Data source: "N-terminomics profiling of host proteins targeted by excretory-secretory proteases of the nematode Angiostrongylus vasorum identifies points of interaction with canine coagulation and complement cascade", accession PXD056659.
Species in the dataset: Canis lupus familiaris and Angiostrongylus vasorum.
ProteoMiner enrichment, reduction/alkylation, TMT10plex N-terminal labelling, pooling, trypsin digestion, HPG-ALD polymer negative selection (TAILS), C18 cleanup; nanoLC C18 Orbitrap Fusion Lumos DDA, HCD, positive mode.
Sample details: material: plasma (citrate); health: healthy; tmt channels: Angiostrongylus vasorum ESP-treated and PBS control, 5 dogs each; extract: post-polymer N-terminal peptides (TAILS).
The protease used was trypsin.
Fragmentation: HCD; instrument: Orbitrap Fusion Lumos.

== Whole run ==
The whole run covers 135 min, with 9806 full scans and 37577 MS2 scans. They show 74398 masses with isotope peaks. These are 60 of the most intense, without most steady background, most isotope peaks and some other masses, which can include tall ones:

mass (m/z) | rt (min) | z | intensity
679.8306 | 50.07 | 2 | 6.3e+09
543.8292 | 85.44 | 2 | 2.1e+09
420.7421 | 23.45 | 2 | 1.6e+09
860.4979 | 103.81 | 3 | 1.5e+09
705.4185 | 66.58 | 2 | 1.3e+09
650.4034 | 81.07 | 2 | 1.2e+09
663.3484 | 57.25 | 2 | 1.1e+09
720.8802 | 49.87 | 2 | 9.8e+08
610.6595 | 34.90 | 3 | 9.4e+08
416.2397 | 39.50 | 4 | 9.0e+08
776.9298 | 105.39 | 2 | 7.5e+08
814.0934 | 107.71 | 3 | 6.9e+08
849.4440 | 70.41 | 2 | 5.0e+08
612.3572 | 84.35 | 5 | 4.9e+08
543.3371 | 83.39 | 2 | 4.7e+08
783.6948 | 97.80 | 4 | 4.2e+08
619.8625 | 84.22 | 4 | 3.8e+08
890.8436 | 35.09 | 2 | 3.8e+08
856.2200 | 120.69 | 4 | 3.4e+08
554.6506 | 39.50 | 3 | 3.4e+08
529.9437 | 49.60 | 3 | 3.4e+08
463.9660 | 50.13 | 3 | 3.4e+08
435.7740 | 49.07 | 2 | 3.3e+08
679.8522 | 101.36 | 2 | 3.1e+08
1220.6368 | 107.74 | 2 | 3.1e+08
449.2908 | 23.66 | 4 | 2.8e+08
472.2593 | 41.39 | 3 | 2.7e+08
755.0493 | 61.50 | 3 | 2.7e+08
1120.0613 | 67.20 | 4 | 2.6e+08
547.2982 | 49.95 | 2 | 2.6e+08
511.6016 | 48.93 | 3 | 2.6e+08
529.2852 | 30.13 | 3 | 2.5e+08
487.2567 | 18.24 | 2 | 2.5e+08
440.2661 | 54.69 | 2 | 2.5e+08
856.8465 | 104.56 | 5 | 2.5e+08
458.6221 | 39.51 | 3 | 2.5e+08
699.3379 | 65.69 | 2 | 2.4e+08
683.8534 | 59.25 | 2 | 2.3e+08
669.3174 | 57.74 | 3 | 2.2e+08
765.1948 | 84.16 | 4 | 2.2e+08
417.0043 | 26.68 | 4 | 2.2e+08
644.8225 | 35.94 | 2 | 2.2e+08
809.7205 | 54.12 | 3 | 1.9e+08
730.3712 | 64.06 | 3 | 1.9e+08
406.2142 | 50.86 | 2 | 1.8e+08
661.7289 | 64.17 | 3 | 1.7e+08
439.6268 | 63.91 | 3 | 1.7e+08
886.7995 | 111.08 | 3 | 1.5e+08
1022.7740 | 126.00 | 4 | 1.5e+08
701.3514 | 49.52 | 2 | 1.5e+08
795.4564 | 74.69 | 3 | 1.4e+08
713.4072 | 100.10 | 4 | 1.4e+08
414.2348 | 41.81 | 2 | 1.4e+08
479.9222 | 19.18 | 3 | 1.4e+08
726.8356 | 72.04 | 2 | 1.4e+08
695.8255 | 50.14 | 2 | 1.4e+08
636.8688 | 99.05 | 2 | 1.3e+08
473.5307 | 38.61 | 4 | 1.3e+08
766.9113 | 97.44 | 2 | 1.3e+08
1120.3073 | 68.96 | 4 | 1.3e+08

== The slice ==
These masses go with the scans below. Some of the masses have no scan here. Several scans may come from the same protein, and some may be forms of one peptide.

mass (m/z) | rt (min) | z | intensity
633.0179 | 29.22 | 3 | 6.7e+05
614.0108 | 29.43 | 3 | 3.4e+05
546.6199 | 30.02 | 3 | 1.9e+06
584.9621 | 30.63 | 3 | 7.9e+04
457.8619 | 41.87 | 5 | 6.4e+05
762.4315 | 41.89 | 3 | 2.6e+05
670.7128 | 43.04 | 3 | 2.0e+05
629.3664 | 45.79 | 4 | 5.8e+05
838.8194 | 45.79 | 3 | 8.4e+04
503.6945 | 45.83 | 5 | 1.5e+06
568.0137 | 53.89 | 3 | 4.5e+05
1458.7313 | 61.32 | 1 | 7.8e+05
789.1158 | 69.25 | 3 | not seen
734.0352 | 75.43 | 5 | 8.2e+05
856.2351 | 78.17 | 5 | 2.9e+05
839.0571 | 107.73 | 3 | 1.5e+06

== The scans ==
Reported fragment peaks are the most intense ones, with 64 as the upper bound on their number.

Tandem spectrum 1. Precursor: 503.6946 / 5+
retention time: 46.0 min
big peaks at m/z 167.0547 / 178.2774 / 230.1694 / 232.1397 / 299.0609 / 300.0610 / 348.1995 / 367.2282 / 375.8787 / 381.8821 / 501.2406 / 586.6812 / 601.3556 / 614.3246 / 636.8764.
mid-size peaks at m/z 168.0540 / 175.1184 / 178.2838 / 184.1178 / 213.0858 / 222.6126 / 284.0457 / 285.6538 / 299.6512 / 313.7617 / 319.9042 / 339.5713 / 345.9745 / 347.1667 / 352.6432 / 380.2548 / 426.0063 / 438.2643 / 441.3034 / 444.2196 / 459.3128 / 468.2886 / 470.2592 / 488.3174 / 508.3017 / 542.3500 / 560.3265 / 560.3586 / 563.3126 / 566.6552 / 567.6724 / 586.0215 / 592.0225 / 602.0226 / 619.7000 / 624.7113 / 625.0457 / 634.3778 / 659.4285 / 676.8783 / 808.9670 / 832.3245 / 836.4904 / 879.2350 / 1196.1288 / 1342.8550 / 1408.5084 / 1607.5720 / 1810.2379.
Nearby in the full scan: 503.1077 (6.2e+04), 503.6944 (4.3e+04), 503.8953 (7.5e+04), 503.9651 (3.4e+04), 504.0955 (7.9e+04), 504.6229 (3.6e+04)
Annotation: [(175.1184, "y1 +R"), (232.1397, "y2 +G"), (347.1667, "y3 +D"), (444.2196, "y4 +P"), (222.6126, "y4^2"), (501.2406, "y5 +G"), (614.3246, "y6 +I"), (636.8764, "y10^2"), (367.2282, "b1 +[+229.1629]-H"), (184.1178, "b1^2"), (438.2643, "b2 +A"), (299.6512, "b3^2 +C[+57.0215]"), (348.1995, "b5^3 +SK[+229.1629]"), (381.8821, "b6^3 +T"), (567.6724, "b9^3 +VTK[+229.1629]"), (601.3556, "b10^3 +T"), (634.3778, "b11^3 +V"), (563.3126, "b6-H2O^2"), (542.3500, "TK[+229.1629]T-H2O internal"), (560.3586, "TK[+229.1629]T internal"), (659.4285, "K[+229.1629]TVT internal"), (230.1694, "tag ion")]
Proposed peptide: [+229.1629]-HAC[+57.0215]SK[+229.1629]TVTK[+229.1629]TVIGPDGR
P(correct): 0.99
Could also be: n/a

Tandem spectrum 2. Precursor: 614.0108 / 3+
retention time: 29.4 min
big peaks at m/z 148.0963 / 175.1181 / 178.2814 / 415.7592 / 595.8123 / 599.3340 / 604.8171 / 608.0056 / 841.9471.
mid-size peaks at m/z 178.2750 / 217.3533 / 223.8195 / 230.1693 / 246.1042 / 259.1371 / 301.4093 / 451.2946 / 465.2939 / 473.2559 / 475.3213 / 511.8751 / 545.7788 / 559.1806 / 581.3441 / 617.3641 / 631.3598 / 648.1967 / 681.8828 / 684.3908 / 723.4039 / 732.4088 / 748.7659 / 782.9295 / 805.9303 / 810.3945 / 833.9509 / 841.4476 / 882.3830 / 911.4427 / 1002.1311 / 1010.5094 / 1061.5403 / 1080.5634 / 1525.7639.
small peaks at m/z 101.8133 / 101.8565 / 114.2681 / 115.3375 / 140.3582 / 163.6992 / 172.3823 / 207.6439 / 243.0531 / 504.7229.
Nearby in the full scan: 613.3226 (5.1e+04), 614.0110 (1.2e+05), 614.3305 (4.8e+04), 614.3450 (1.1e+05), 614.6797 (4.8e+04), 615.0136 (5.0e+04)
Annotation: [(175.1181, "y1 +R"), (810.3945, "y8"), (911.4427, "y9 +T"), (1010.5094, "y10 +V"), (684.3908, "y11^2 +K[+229.1629]"), (473.2559, "b2 +[+229.1629]-NE"), (415.7592, "b3^2 +K[+229.1629]"), (465.2939, "b4^2 +V"), (631.3598, "b8^2"), (681.8828, "b9^2 +T"), (732.4088, "b10^2 +T"), (782.9295, "b11^2 +T"), (259.1371, "y2-NH3"), (723.4039, "b10-H2O^2"), (608.0056, "prec-H2O^3"), (230.1693, "tag ion")]
Proposed peptide: [+229.1629]-NEK[+229.1629]VTSGSTTTTR
P(correct): 0.99
Could also be: n/a

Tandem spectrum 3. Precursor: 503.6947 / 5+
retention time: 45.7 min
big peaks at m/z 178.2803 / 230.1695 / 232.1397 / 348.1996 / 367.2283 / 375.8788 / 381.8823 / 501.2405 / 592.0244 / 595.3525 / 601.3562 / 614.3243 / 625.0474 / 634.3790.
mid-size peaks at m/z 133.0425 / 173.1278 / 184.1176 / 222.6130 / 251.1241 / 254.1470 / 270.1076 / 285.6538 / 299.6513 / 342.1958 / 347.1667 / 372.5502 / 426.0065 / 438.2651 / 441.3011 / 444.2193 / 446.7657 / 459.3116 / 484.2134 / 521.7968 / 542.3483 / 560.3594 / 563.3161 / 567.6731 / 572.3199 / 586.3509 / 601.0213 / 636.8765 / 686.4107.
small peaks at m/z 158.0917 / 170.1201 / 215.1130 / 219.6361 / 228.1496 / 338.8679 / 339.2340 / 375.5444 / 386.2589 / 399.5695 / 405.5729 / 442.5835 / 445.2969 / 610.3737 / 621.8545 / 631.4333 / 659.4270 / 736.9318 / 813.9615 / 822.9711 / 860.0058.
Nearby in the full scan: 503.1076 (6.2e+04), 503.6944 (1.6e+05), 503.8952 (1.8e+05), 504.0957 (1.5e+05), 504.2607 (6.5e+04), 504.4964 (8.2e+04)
The same precursor as scan 1 and at about the same time. The peaks in common include scan 1's b11^3, y2, y3, y4, y4^2, y5, y6 and y10^2.
Annotation: [(232.1397, "y2 +GR"), (347.1667, "y3 +D"), (444.2193, "y4 +P"), (222.6130, "y4^2"), (501.2405, "y5 +G"), (251.1241, "y5^2"), (614.3243, "y6 +I"), (586.3509, "y9^2 +K[+229.1629]TV"), (636.8765, "y10^2 +T"), (686.4107, "y11^2 +V"), (736.9318, "y12^2 +T"), (367.2283, "b1 +[+229.1629]-H"), (184.1176, "b1^2"), (438.2651, "b2 +A"), (219.6361, "b2^2"), (299.6513, "b3^2 +C[+57.0215]"), (521.7968, "b5^2 +SK[+229.1629]"), (348.1996, "b5^3"), (572.3199, "b6^2 +T"), (381.8823, "b6^3"), (621.8545, "b7^2 +V"), (567.6731, "b9^3 +TK[+229.1629]"), (601.3562, "b10^3 +T"), (634.3790, "b11^3 +V"), (158.0917, "y1-NH3"), (215.1130, "y2-NH3"), (484.2134, "y5-NH3"), (563.3161, "b6-H2O^2"), (339.2340, "a1"), (270.1076, "GPD internal"), (441.3011, "K[+229.1629]T-H2O internal"), (445.2969, "SK[+229.1629] internal"), (459.3116, "K[+229.1629]T internal"), (542.3483, "TK[+229.1629]T-H2O internal"), (560.3594, "TK[+229.1629]T internal"), (659.4270, "K[+229.1629]TVT internal"), (133.0425, "imm(C(cam))"), (230.1695, "tag ion")]
Proposed peptide: [+229.1629]-HAC[+57.0215]SK[+229.1629]TVTK[+229.1629]TVIGPDGR
P(correct): 0.99
Could also be: n/a

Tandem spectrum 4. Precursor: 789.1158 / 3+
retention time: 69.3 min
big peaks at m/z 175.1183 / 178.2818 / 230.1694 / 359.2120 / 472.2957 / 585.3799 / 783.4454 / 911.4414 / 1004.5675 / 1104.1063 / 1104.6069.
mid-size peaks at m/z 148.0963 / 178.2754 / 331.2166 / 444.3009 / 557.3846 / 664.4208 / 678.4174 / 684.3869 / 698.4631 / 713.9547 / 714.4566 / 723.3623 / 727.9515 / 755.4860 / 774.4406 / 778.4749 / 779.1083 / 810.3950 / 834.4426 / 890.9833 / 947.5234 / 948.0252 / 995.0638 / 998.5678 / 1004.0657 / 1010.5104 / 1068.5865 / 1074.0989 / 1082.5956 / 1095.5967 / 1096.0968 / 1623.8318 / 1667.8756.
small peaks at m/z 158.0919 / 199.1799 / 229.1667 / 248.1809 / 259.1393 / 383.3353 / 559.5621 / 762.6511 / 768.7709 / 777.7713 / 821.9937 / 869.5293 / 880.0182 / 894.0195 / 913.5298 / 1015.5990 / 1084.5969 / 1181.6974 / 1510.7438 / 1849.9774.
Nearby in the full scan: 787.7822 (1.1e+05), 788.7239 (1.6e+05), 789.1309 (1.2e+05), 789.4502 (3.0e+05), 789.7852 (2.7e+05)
Relative to scan 2, the neutral mass is about 525.32 Da heavier. Shared peaks include scan 2's y1, y8, y9, y10 and y11^2. Moved by the same mass, divided by the ion's charge: that scan's b2 to 998.5678 (b7 here), b3^2 to 678.4174 (b8^2 here), b4^2 to 727.9515 (b9^2 here), b8^2 to 894.0195 (b13^2 here), b10^2 to 995.0638 (b15^2 here).
Annotation: [(175.1183, "y1 +R"), (723.3623, "y7"), (810.3950, "y8 +S"), (911.4414, "y9 +T"), (1010.5104, "y10 +V"), (684.3869, "y11^2 +K[+229.1629]"), (1667.8756, "y14 +GNE"), (834.4426, "y14^2"), (890.9833, "y15^2 +I"), (947.5234, "y16^2 +L"), (1004.0657, "y17^2 +L"), (359.2120, "b1 +[+229.1629]-E"), (472.2957, "b2 +L"), (585.3799, "b3 +L"), (698.4631, "b4 +I"), (755.4860, "b5 +G"), (869.5293, "b6 +N"), (998.5678, "b7 +E"), (678.4174, "b8^2 +K[+229.1629]"), (727.9515, "b9^2 +V"), (778.4749, "b10^2 +T"), (821.9937, "b11^2 +S"), (894.0195, "b13^2 +GS"), (995.0638, "b15^2 +TT"), (158.0919, "y1-NH3"), (259.1393, "y2-NH3"), (331.2166, "a1"), (444.3009, "a2"), (557.3846, "a3"), (783.4454, "prec-NH3^3"), (230.1694, "tag ion"), (948.0252, "y16^2 iso1"), (1004.5675, "y17^2 iso1")]
Proposed peptide: [+229.1629]-ELLIGNEK[+229.1629]VTSGSTTTTR
P(correct): 0.99
Could also be: n/a

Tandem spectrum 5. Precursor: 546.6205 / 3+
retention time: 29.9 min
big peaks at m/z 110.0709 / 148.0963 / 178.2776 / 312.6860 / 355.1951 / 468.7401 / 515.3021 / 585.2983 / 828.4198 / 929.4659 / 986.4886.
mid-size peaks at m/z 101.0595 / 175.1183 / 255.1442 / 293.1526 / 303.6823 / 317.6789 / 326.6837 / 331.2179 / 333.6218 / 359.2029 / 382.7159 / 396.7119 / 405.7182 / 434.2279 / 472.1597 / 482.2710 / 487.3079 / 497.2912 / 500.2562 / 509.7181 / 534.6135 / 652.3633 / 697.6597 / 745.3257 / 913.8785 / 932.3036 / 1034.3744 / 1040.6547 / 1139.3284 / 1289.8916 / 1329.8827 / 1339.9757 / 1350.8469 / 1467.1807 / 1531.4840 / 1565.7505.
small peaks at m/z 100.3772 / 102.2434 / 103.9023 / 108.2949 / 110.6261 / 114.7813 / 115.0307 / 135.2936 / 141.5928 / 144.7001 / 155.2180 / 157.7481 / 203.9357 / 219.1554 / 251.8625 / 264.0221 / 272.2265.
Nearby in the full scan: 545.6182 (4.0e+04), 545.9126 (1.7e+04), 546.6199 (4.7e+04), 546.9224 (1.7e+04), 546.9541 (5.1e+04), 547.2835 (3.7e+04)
Annotation: [(175.1183, "y1 +R"), (359.2029, "y3 +SP"), (585.2983, "y5 +PE"), (293.1526, "y5^2"), (828.4198, "y8 +GSV"), (929.4659, "y9 +T"), (986.4886, "y10 +G"), (331.2179, "b1 +[+229.1629]-T"), (515.3021, "b3 +PS"), (652.3633, "b4 +H"), (326.6837, "b4^2"), (355.1951, "b5^2 +G"), (405.7182, "b6^2 +T"), (434.2279, "b7^2 +G"), (255.1442, "y2-NH3"), (497.2912, "b3-H2O"), (317.6789, "b4-H2O^2"), (396.7119, "b6-H2O^2"), (468.7401, "b8-H2O^2"), (487.3079, "a3"), (110.0709, "imm(H)")]
Proposed peptide: [+229.1629]-TPSHGTGSVPESPR
P(correct): 0.99
Could also be: n/a

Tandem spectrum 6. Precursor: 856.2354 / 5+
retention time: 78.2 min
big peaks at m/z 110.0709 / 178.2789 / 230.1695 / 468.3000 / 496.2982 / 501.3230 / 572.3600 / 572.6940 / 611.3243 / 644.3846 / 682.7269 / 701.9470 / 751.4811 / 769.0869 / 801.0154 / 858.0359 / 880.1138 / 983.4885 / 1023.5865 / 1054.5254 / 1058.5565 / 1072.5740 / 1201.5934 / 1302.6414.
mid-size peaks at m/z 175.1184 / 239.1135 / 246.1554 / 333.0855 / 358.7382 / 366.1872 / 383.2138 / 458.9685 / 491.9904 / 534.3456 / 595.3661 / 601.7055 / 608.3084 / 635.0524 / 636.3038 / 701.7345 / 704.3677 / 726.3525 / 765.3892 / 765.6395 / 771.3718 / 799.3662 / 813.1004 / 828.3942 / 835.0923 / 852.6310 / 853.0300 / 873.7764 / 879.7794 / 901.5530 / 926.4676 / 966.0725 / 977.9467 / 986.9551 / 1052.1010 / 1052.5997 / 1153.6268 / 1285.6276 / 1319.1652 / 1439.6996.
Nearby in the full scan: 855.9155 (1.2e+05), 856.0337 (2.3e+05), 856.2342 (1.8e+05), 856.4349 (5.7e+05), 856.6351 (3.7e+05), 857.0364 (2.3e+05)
Annotation: [(175.1184, "y1 +R"), (246.1554, "y2 +A"), (383.2138, "y3 +H"), (496.2982, "y4 +L"), (611.3243, "y5 +D"), (726.3525, "y6 +D"), (926.4676, "y8 +SL"), (983.4885, "y9 +G"), (1054.5254, "y10 +A"), (1201.5934, "y11 +F"), (1302.6414, "y12 +T"), (1439.6996, "y13 +H"), (358.7382, "b2^2 +[+229.1629]-K[+229.1629]E"), (701.9470, "b6^2"), (468.3000, "b6^3"), (751.4811, "b7^2 +V"), (501.3230, "b7^3"), (801.0154, "b8^2 +V"), (534.3456, "b8^3"), (858.0359, "b9^2 +N"), (572.3600, "b9^3"), (901.5530, "b10^2 +S"), (966.0725, "b11^2 +E"), (644.3846, "b11^3"), (1023.5865, "b12^2 +D"), (682.7269, "b12^3"), (1052.1010, "b13^2 +G"), (701.7345, "b13^3"), (769.0869, "b15^3 +SD"), (1319.1652, "b18^2 +C[+57.0215]GD"), (879.7794, "b18^3"), (366.1872, "y3-NH3"), (977.9467, "y18-NH3^2"), (852.6310, "prec-NH3^5"), (239.1135, "HT internal"), (333.0855, "DC[+57.0215]G internal"), (110.0709, "imm(H)"), (230.1695, "tag ion"), (572.6940, "b9^3 iso1"), (880.1138, "b18^3 iso1"), (1052.5997, "b13^2 iso1")]
Proposed peptide: [+229.1629]-K[+229.1629]EVTK[+229.1629]EVVNSEDGSDC[+57.0215]GDLSHTFAGSLDDLHAR isolated at M+1
P(correct): 0.99
Could also be: n/a

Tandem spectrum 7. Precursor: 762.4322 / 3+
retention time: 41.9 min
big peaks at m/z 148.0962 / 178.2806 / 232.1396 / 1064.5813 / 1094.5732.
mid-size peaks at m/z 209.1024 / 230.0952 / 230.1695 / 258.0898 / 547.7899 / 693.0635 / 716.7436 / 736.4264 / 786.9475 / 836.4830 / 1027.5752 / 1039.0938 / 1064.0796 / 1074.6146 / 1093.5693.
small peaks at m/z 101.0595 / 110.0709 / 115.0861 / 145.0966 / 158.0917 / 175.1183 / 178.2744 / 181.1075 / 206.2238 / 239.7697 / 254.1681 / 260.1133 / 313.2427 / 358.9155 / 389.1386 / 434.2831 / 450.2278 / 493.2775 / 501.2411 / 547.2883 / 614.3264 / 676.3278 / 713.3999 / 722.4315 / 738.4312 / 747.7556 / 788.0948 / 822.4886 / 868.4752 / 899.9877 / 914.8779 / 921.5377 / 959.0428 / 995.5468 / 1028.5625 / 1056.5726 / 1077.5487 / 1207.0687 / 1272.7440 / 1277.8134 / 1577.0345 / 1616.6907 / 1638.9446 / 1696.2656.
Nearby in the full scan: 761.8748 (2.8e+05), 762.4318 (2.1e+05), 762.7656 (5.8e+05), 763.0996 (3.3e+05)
Against scan 1, the neutral mass is about 229.16 Da lighter. Shared peaks include that scan's y1, y2, y5 and y6. Moved by the same mass: scan 1's b2 to 209.1024.
Annotation: [(175.1183, "y1 +R"), (232.1396, "y2 +G"), (501.2411, "y5 +GPD"), (614.3264, "y6 +I"), (713.3999, "y7 +V"), (1272.7440, "y10 +TK[+229.1629]T"), (1039.0938, "y15^2"), (693.0635, "y15^3"), (1074.6146, "y16^2 +A"), (716.7436, "y16^3"), (209.1024, "b2 +HA"), (736.4264, "b9^2"), (786.9475, "b10^2 +T"), (836.4830, "b11^2 +V"), (921.5377, "b13^2 +IG"), (1027.5752, "b15^2 +PD"), (158.0917, "y1-NH3"), (181.1075, "a2"), (110.0709, "imm(H)"), (230.1695, "tag ion")]
Proposed peptide: HAC[+57.0215]SK[+229.1629]TVTK[+229.1629]TVIGPDGR
P(correct): 0.99
Could also be: n/a

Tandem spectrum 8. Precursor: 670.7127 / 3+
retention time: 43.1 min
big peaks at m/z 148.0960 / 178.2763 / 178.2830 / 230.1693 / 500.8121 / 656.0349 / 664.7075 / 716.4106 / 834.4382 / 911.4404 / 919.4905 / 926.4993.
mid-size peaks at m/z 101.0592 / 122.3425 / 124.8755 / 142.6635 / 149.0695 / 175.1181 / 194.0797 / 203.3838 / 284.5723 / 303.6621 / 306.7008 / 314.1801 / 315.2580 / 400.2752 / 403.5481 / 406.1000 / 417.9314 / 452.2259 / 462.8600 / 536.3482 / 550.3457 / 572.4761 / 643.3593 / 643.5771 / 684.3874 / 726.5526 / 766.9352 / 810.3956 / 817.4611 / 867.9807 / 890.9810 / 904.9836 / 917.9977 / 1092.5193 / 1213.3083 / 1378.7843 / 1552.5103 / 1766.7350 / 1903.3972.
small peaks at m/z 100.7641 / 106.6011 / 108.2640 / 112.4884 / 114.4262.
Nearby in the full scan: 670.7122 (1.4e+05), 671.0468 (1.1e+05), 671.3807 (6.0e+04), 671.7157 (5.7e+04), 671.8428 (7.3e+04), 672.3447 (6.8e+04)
Compared with scan 2, the neutral mass is about 170.11 Da heavier. The peaks in common include scan 2's y1, y8, y9 and y11^2. Moved by the same mass, divided by the ion's charge: that scan's b2 to 643.3593 (b4 here), b3^2 to 500.8121 (b5^2 here), b4^2 to 550.3457 (b6^2 here), b8^2 to 716.4106 (b10^2 here), b9^2 to 766.9352 (b11^2 here).
Annotation: [(175.1181, "y1 +R"), (810.3956, "y8"), (911.4404, "y9 +T"), (684.3874, "y11^2 +K[+229.1629]V"), (834.4382, "y14^2 +GNE"), (400.2752, "b2 +[+229.1629]-IG"), (643.3593, "b4 +NE"), (500.8121, "b5^2 +K[+229.1629]"), (550.3457, "b6^2 +V"), (716.4106, "b10^2"), (766.9352, "b11^2 +T"), (817.4611, "b12^2 +T"), (867.9807, "b13^2 +T"), (315.2580, "a1"), (664.7075, "prec-H2O^3"), (230.1693, "tag ion")]
Proposed peptide: [+229.1629]-IGNEK[+229.1629]VTSGSTTTTR
P(correct): 0.99
Could also be: n/a

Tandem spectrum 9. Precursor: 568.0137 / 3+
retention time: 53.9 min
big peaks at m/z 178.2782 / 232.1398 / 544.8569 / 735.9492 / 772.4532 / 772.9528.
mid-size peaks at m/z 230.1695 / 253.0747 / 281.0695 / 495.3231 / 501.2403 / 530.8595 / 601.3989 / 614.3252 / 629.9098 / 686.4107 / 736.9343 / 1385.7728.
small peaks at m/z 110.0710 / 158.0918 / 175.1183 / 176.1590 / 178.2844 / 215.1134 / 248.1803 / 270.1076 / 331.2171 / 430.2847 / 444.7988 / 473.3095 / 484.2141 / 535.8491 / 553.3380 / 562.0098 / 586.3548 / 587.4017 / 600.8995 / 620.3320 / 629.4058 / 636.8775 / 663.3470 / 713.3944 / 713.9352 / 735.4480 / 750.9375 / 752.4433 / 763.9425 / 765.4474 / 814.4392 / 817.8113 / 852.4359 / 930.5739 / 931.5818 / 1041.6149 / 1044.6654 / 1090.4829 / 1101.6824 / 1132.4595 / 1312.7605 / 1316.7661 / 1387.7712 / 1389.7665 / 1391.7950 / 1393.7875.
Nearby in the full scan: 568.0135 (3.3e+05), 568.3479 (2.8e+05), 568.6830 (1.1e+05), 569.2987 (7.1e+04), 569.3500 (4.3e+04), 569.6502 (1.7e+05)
Relative to scan 7, this peptide measures about 583.26 Da lighter. Recurring here: scan 7's y1, y2, y5, y6 and y7. Shifted by that mass, divided by the ion's charge: scan 7's b9^2 to 444.7988 (b4^2 here), b10^2 to 495.3231 (b5^2 here), b11^2 to 544.8569 (b6^2 here), b13^2 to 629.9098 (b8^2 here), b15^2 to 735.9492 (b10^2 here).
Annotation: [(175.1183, "y1 +R"), (232.1398, "y2 +G"), (501.2403, "y5 +GPD"), (614.3252, "y6 +I"), (713.3944, "y7 +V"), (814.4392, "y8 +T"), (586.3548, "y9^2 +K[+229.1629]"), (636.8775, "y10^2 +T"), (686.4107, "y11^2 +V"), (331.2171, "b1 +[+229.1629]-T"), (430.2847, "b2 +V"), (444.7988, "b4^2 +TK[+229.1629]"), (495.3231, "b5^2 +T"), (544.8569, "b6^2 +V"), (601.3989, "b7^2 +I"), (629.9098, "b8^2 +G"), (735.9492, "b10^2 +PD"), (158.0918, "y1-NH3"), (215.1134, "y2-NH3"), (484.2141, "y5-NH3"), (535.8491, "b6-H2O^2"), (562.0098, "prec-H2O^3"), (270.1076, "GPD internal"), (230.1695, "tag ion")]
Proposed peptide: [+229.1629]-TVTK[+229.1629]TVIGPDGR
P(correct): 0.99
Could also be: n/a

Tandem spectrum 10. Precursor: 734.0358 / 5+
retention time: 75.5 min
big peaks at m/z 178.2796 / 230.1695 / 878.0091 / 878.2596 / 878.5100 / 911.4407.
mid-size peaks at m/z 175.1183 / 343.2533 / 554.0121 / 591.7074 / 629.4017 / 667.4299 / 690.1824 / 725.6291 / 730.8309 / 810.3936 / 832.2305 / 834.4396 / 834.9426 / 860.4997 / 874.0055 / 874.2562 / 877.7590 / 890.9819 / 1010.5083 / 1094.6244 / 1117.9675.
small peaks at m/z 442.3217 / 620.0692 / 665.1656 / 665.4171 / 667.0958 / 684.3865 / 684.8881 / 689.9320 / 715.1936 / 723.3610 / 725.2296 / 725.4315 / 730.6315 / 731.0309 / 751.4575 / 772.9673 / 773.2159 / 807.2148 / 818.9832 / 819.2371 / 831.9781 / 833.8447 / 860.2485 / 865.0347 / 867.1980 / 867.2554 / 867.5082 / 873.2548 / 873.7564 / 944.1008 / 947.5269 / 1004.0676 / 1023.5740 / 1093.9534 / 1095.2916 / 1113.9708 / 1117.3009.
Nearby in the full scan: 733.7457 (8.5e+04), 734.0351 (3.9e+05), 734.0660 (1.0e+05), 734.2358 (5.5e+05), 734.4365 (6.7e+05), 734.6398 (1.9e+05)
Relative to scan 4, the neutral mass is about 1300.82 Da heavier. Recurring here: that scan's y8, y9, y10, y11^2, y14^2, y15^2, y16^2 and y17^2.
Annotation: [(175.1183, "y1 +R"), (723.3610, "y7"), (810.3936, "y8 +S"), (911.4407, "y9 +T"), (1010.5083, "y10 +V"), (684.3865, "y11^2 +K[+229.1629]"), (834.4396, "y14^2 +GNE"), (890.9819, "y15^2 +I"), (947.5269, "y16^2 +L"), (1004.0676, "y17^2 +L"), (343.2533, "b1 +[+229.1629]-L"), (442.3217, "b2 +V"), (554.0121, "b9^3"), (591.7074, "b10^3 +L"), (629.4017, "b11^3 +L"), (667.0958, "b12^3 +I"), (730.6315, "prec-NH3^5"), (230.1695, "tag ion"), (667.4299, "b12^3 iso1"), (684.8881, "y11^2 iso1"), (730.8309, "prec-NH3^5 iso1"), (731.0309, "prec-NH3^5 iso2"), (834.9426, "y14^2 iso1")]
Proposed peptide: [+229.1629]-LVTSK[+229.1629]GEK[+229.1629]ELLIGNEK[+229.1629]VTSGSTTTTR
P(correct): 0.90
Could also be: n/a

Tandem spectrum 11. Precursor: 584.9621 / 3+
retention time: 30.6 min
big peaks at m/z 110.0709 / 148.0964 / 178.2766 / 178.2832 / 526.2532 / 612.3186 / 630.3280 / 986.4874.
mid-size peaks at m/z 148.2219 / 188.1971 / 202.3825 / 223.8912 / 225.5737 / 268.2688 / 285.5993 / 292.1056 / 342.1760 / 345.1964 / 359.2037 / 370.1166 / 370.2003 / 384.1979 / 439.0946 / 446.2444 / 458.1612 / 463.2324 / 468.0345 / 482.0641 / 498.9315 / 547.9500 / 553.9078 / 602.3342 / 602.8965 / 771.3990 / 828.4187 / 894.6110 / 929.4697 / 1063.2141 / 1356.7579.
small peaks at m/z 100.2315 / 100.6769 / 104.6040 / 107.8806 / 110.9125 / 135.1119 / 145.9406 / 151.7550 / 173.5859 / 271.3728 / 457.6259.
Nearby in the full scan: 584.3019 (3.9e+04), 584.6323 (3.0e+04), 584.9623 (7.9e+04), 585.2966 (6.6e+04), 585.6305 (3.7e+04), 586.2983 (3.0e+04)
Compared with scan 5, this peptide measures about 115.02 Da heavier. Shared peaks include that scan's y3, y8, y9 and y10. Shifted by that mass, divided by the ion's charge: that scan's b1 to 446.2444 (b2 here), b3 to 630.3280 (b4 here), b4^2 to 384.1979 (b5^2 here), b6^2 to 463.2324 (b7^2 here).
Annotation: [(359.2037, "y3 +SPR"), (771.3990, "y7"), (828.4187, "y8 +G"), (929.4697, "y9 +T"), (986.4874, "y10 +G"), (345.1964, "b1 +[+229.1629]-D"), (446.2444, "b2 +T"), (630.3280, "b4 +PS"), (384.1979, "b5^2 +H"), (463.2324, "b7^2 +GT"), (342.1760, "y3-NH3"), (612.3186, "b4-H2O"), (526.2532, "b9-H2O^2"), (602.3342, "a4"), (110.0709, "imm(H)")]
Proposed peptide: [+229.1629]-DTPSHGTGSVPESPR
P(correct): 0.99
Could also be: n/a

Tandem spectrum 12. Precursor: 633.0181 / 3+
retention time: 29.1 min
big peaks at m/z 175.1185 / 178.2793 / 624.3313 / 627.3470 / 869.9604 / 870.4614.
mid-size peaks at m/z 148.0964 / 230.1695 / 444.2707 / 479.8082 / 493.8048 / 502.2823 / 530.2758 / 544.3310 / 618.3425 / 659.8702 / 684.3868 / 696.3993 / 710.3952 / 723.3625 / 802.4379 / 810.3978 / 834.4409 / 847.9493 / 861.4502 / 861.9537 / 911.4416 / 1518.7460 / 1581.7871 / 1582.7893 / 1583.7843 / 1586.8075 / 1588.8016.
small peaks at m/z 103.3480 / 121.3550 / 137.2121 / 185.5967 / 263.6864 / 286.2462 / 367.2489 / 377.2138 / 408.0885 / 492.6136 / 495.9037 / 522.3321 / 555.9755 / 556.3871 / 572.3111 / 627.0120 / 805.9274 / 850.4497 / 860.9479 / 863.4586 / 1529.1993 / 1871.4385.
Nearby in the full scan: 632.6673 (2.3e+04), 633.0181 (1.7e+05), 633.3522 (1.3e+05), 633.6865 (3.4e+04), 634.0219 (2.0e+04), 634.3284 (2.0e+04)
Relative to scan 2, the neutral mass is about 57.02 Da heavier. Shared peaks include scan 2's y1, y8, y9 and y11^2. Shifted by that mass, divided by the ion's charge: that scan's b2 to 530.2758 (b3 here), b3^2 to 444.2707 (b4^2 here), b4^2 to 493.8048 (b5^2 here), b8^2 to 659.8702 (b9^2 here), b9^2 to 710.3952 (b10^2 here).
Annotation: [(175.1185, "y1 +R"), (377.2138, "y3 +TT"), (723.3625, "y7"), (810.3978, "y8 +S"), (911.4416, "y9 +T"), (684.3868, "y11^2 +K[+229.1629]V"), (805.9274, "y13^2 +NE"), (530.2758, "b3 +[+229.1629]-GNE"), (444.2707, "b4^2 +K[+229.1629]"), (493.8048, "b5^2 +V"), (544.3310, "b6^2 +T"), (659.8702, "b9^2 +SGS"), (710.3952, "b10^2 +T"), (802.4379, "b12-H2O^2"), (502.2823, "a3"), (627.0120, "prec-H2O^3"), (627.3470, "prec-NH3^3"), (230.1695, "tag ion")]
Proposed peptide: [+229.1629]-GNEK[+229.1629]VTSGSTTTTR
P(correct): 0.99
Could also be: n/a

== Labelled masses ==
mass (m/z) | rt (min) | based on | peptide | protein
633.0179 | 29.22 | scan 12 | [+229.1629]-GNEK[+229.1629]VTSGSTTTTR | FGA
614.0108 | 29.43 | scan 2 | [+229.1629]-NEK[+229.1629]VTSGSTTTTR | FGA
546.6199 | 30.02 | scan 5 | [+229.1629]-TPSHGTGSVPESPR | FGA
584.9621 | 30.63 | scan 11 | [+229.1629]-DTPSHGTGSVPESPR | FGA
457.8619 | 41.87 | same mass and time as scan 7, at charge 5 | HAC[+57.0215]SK[+229.1629]TVTK[+229.1629]TVIGPDGR | FGA
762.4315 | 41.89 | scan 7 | HAC[+57.0215]SK[+229.1629]TVTK[+229.1629]TVIGPDGR | FGA
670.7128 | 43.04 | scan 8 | [+229.1629]-IGNEK[+229.1629]VTSGSTTTTR | FGA
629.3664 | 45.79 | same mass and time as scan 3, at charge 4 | [+229.1629]-HAC[+57.0215]SK[+229.1629]TVTK[+229.1629]TVIGPDGR | FGA
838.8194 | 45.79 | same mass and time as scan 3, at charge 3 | [+229.1629]-HAC[+57.0215]SK[+229.1629]TVTK[+229.1629]TVIGPDGR | FGA
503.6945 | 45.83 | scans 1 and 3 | [+229.1629]-HAC[+57.0215]SK[+229.1629]TVTK[+229.1629]TVIGPDGR | FGA
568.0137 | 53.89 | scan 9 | [+229.1629]-TVTK[+229.1629]TVIGPDGR | FGA
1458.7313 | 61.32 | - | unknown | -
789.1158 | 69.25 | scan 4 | [+229.1629]-ELLIGNEK[+229.1629]VTSGSTTTTR | FGA
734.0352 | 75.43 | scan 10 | [+229.1629]-LVTSK[+229.1629]GEK[+229.1629]ELLIGNEK[+229.1629]VTSGSTTTTR | FGA
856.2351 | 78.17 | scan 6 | [+229.1629]-K[+229.1629]EVTK[+229.1629]EVVNSEDGSDC[+57.0215]GDLSHTFAGSLDDLHAR isolated at M+1 | FGA
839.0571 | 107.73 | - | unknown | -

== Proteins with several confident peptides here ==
- Scans 1, 2, 3, 4, 5, 6, 7, 8, 9, 10, 11 and 12: 10 peptides of Fibrinogen alpha chain (FGA, A0A8I3NBI4, Canis lupus). These scans cover residues 273-287 and 483-558 of its 907 residues.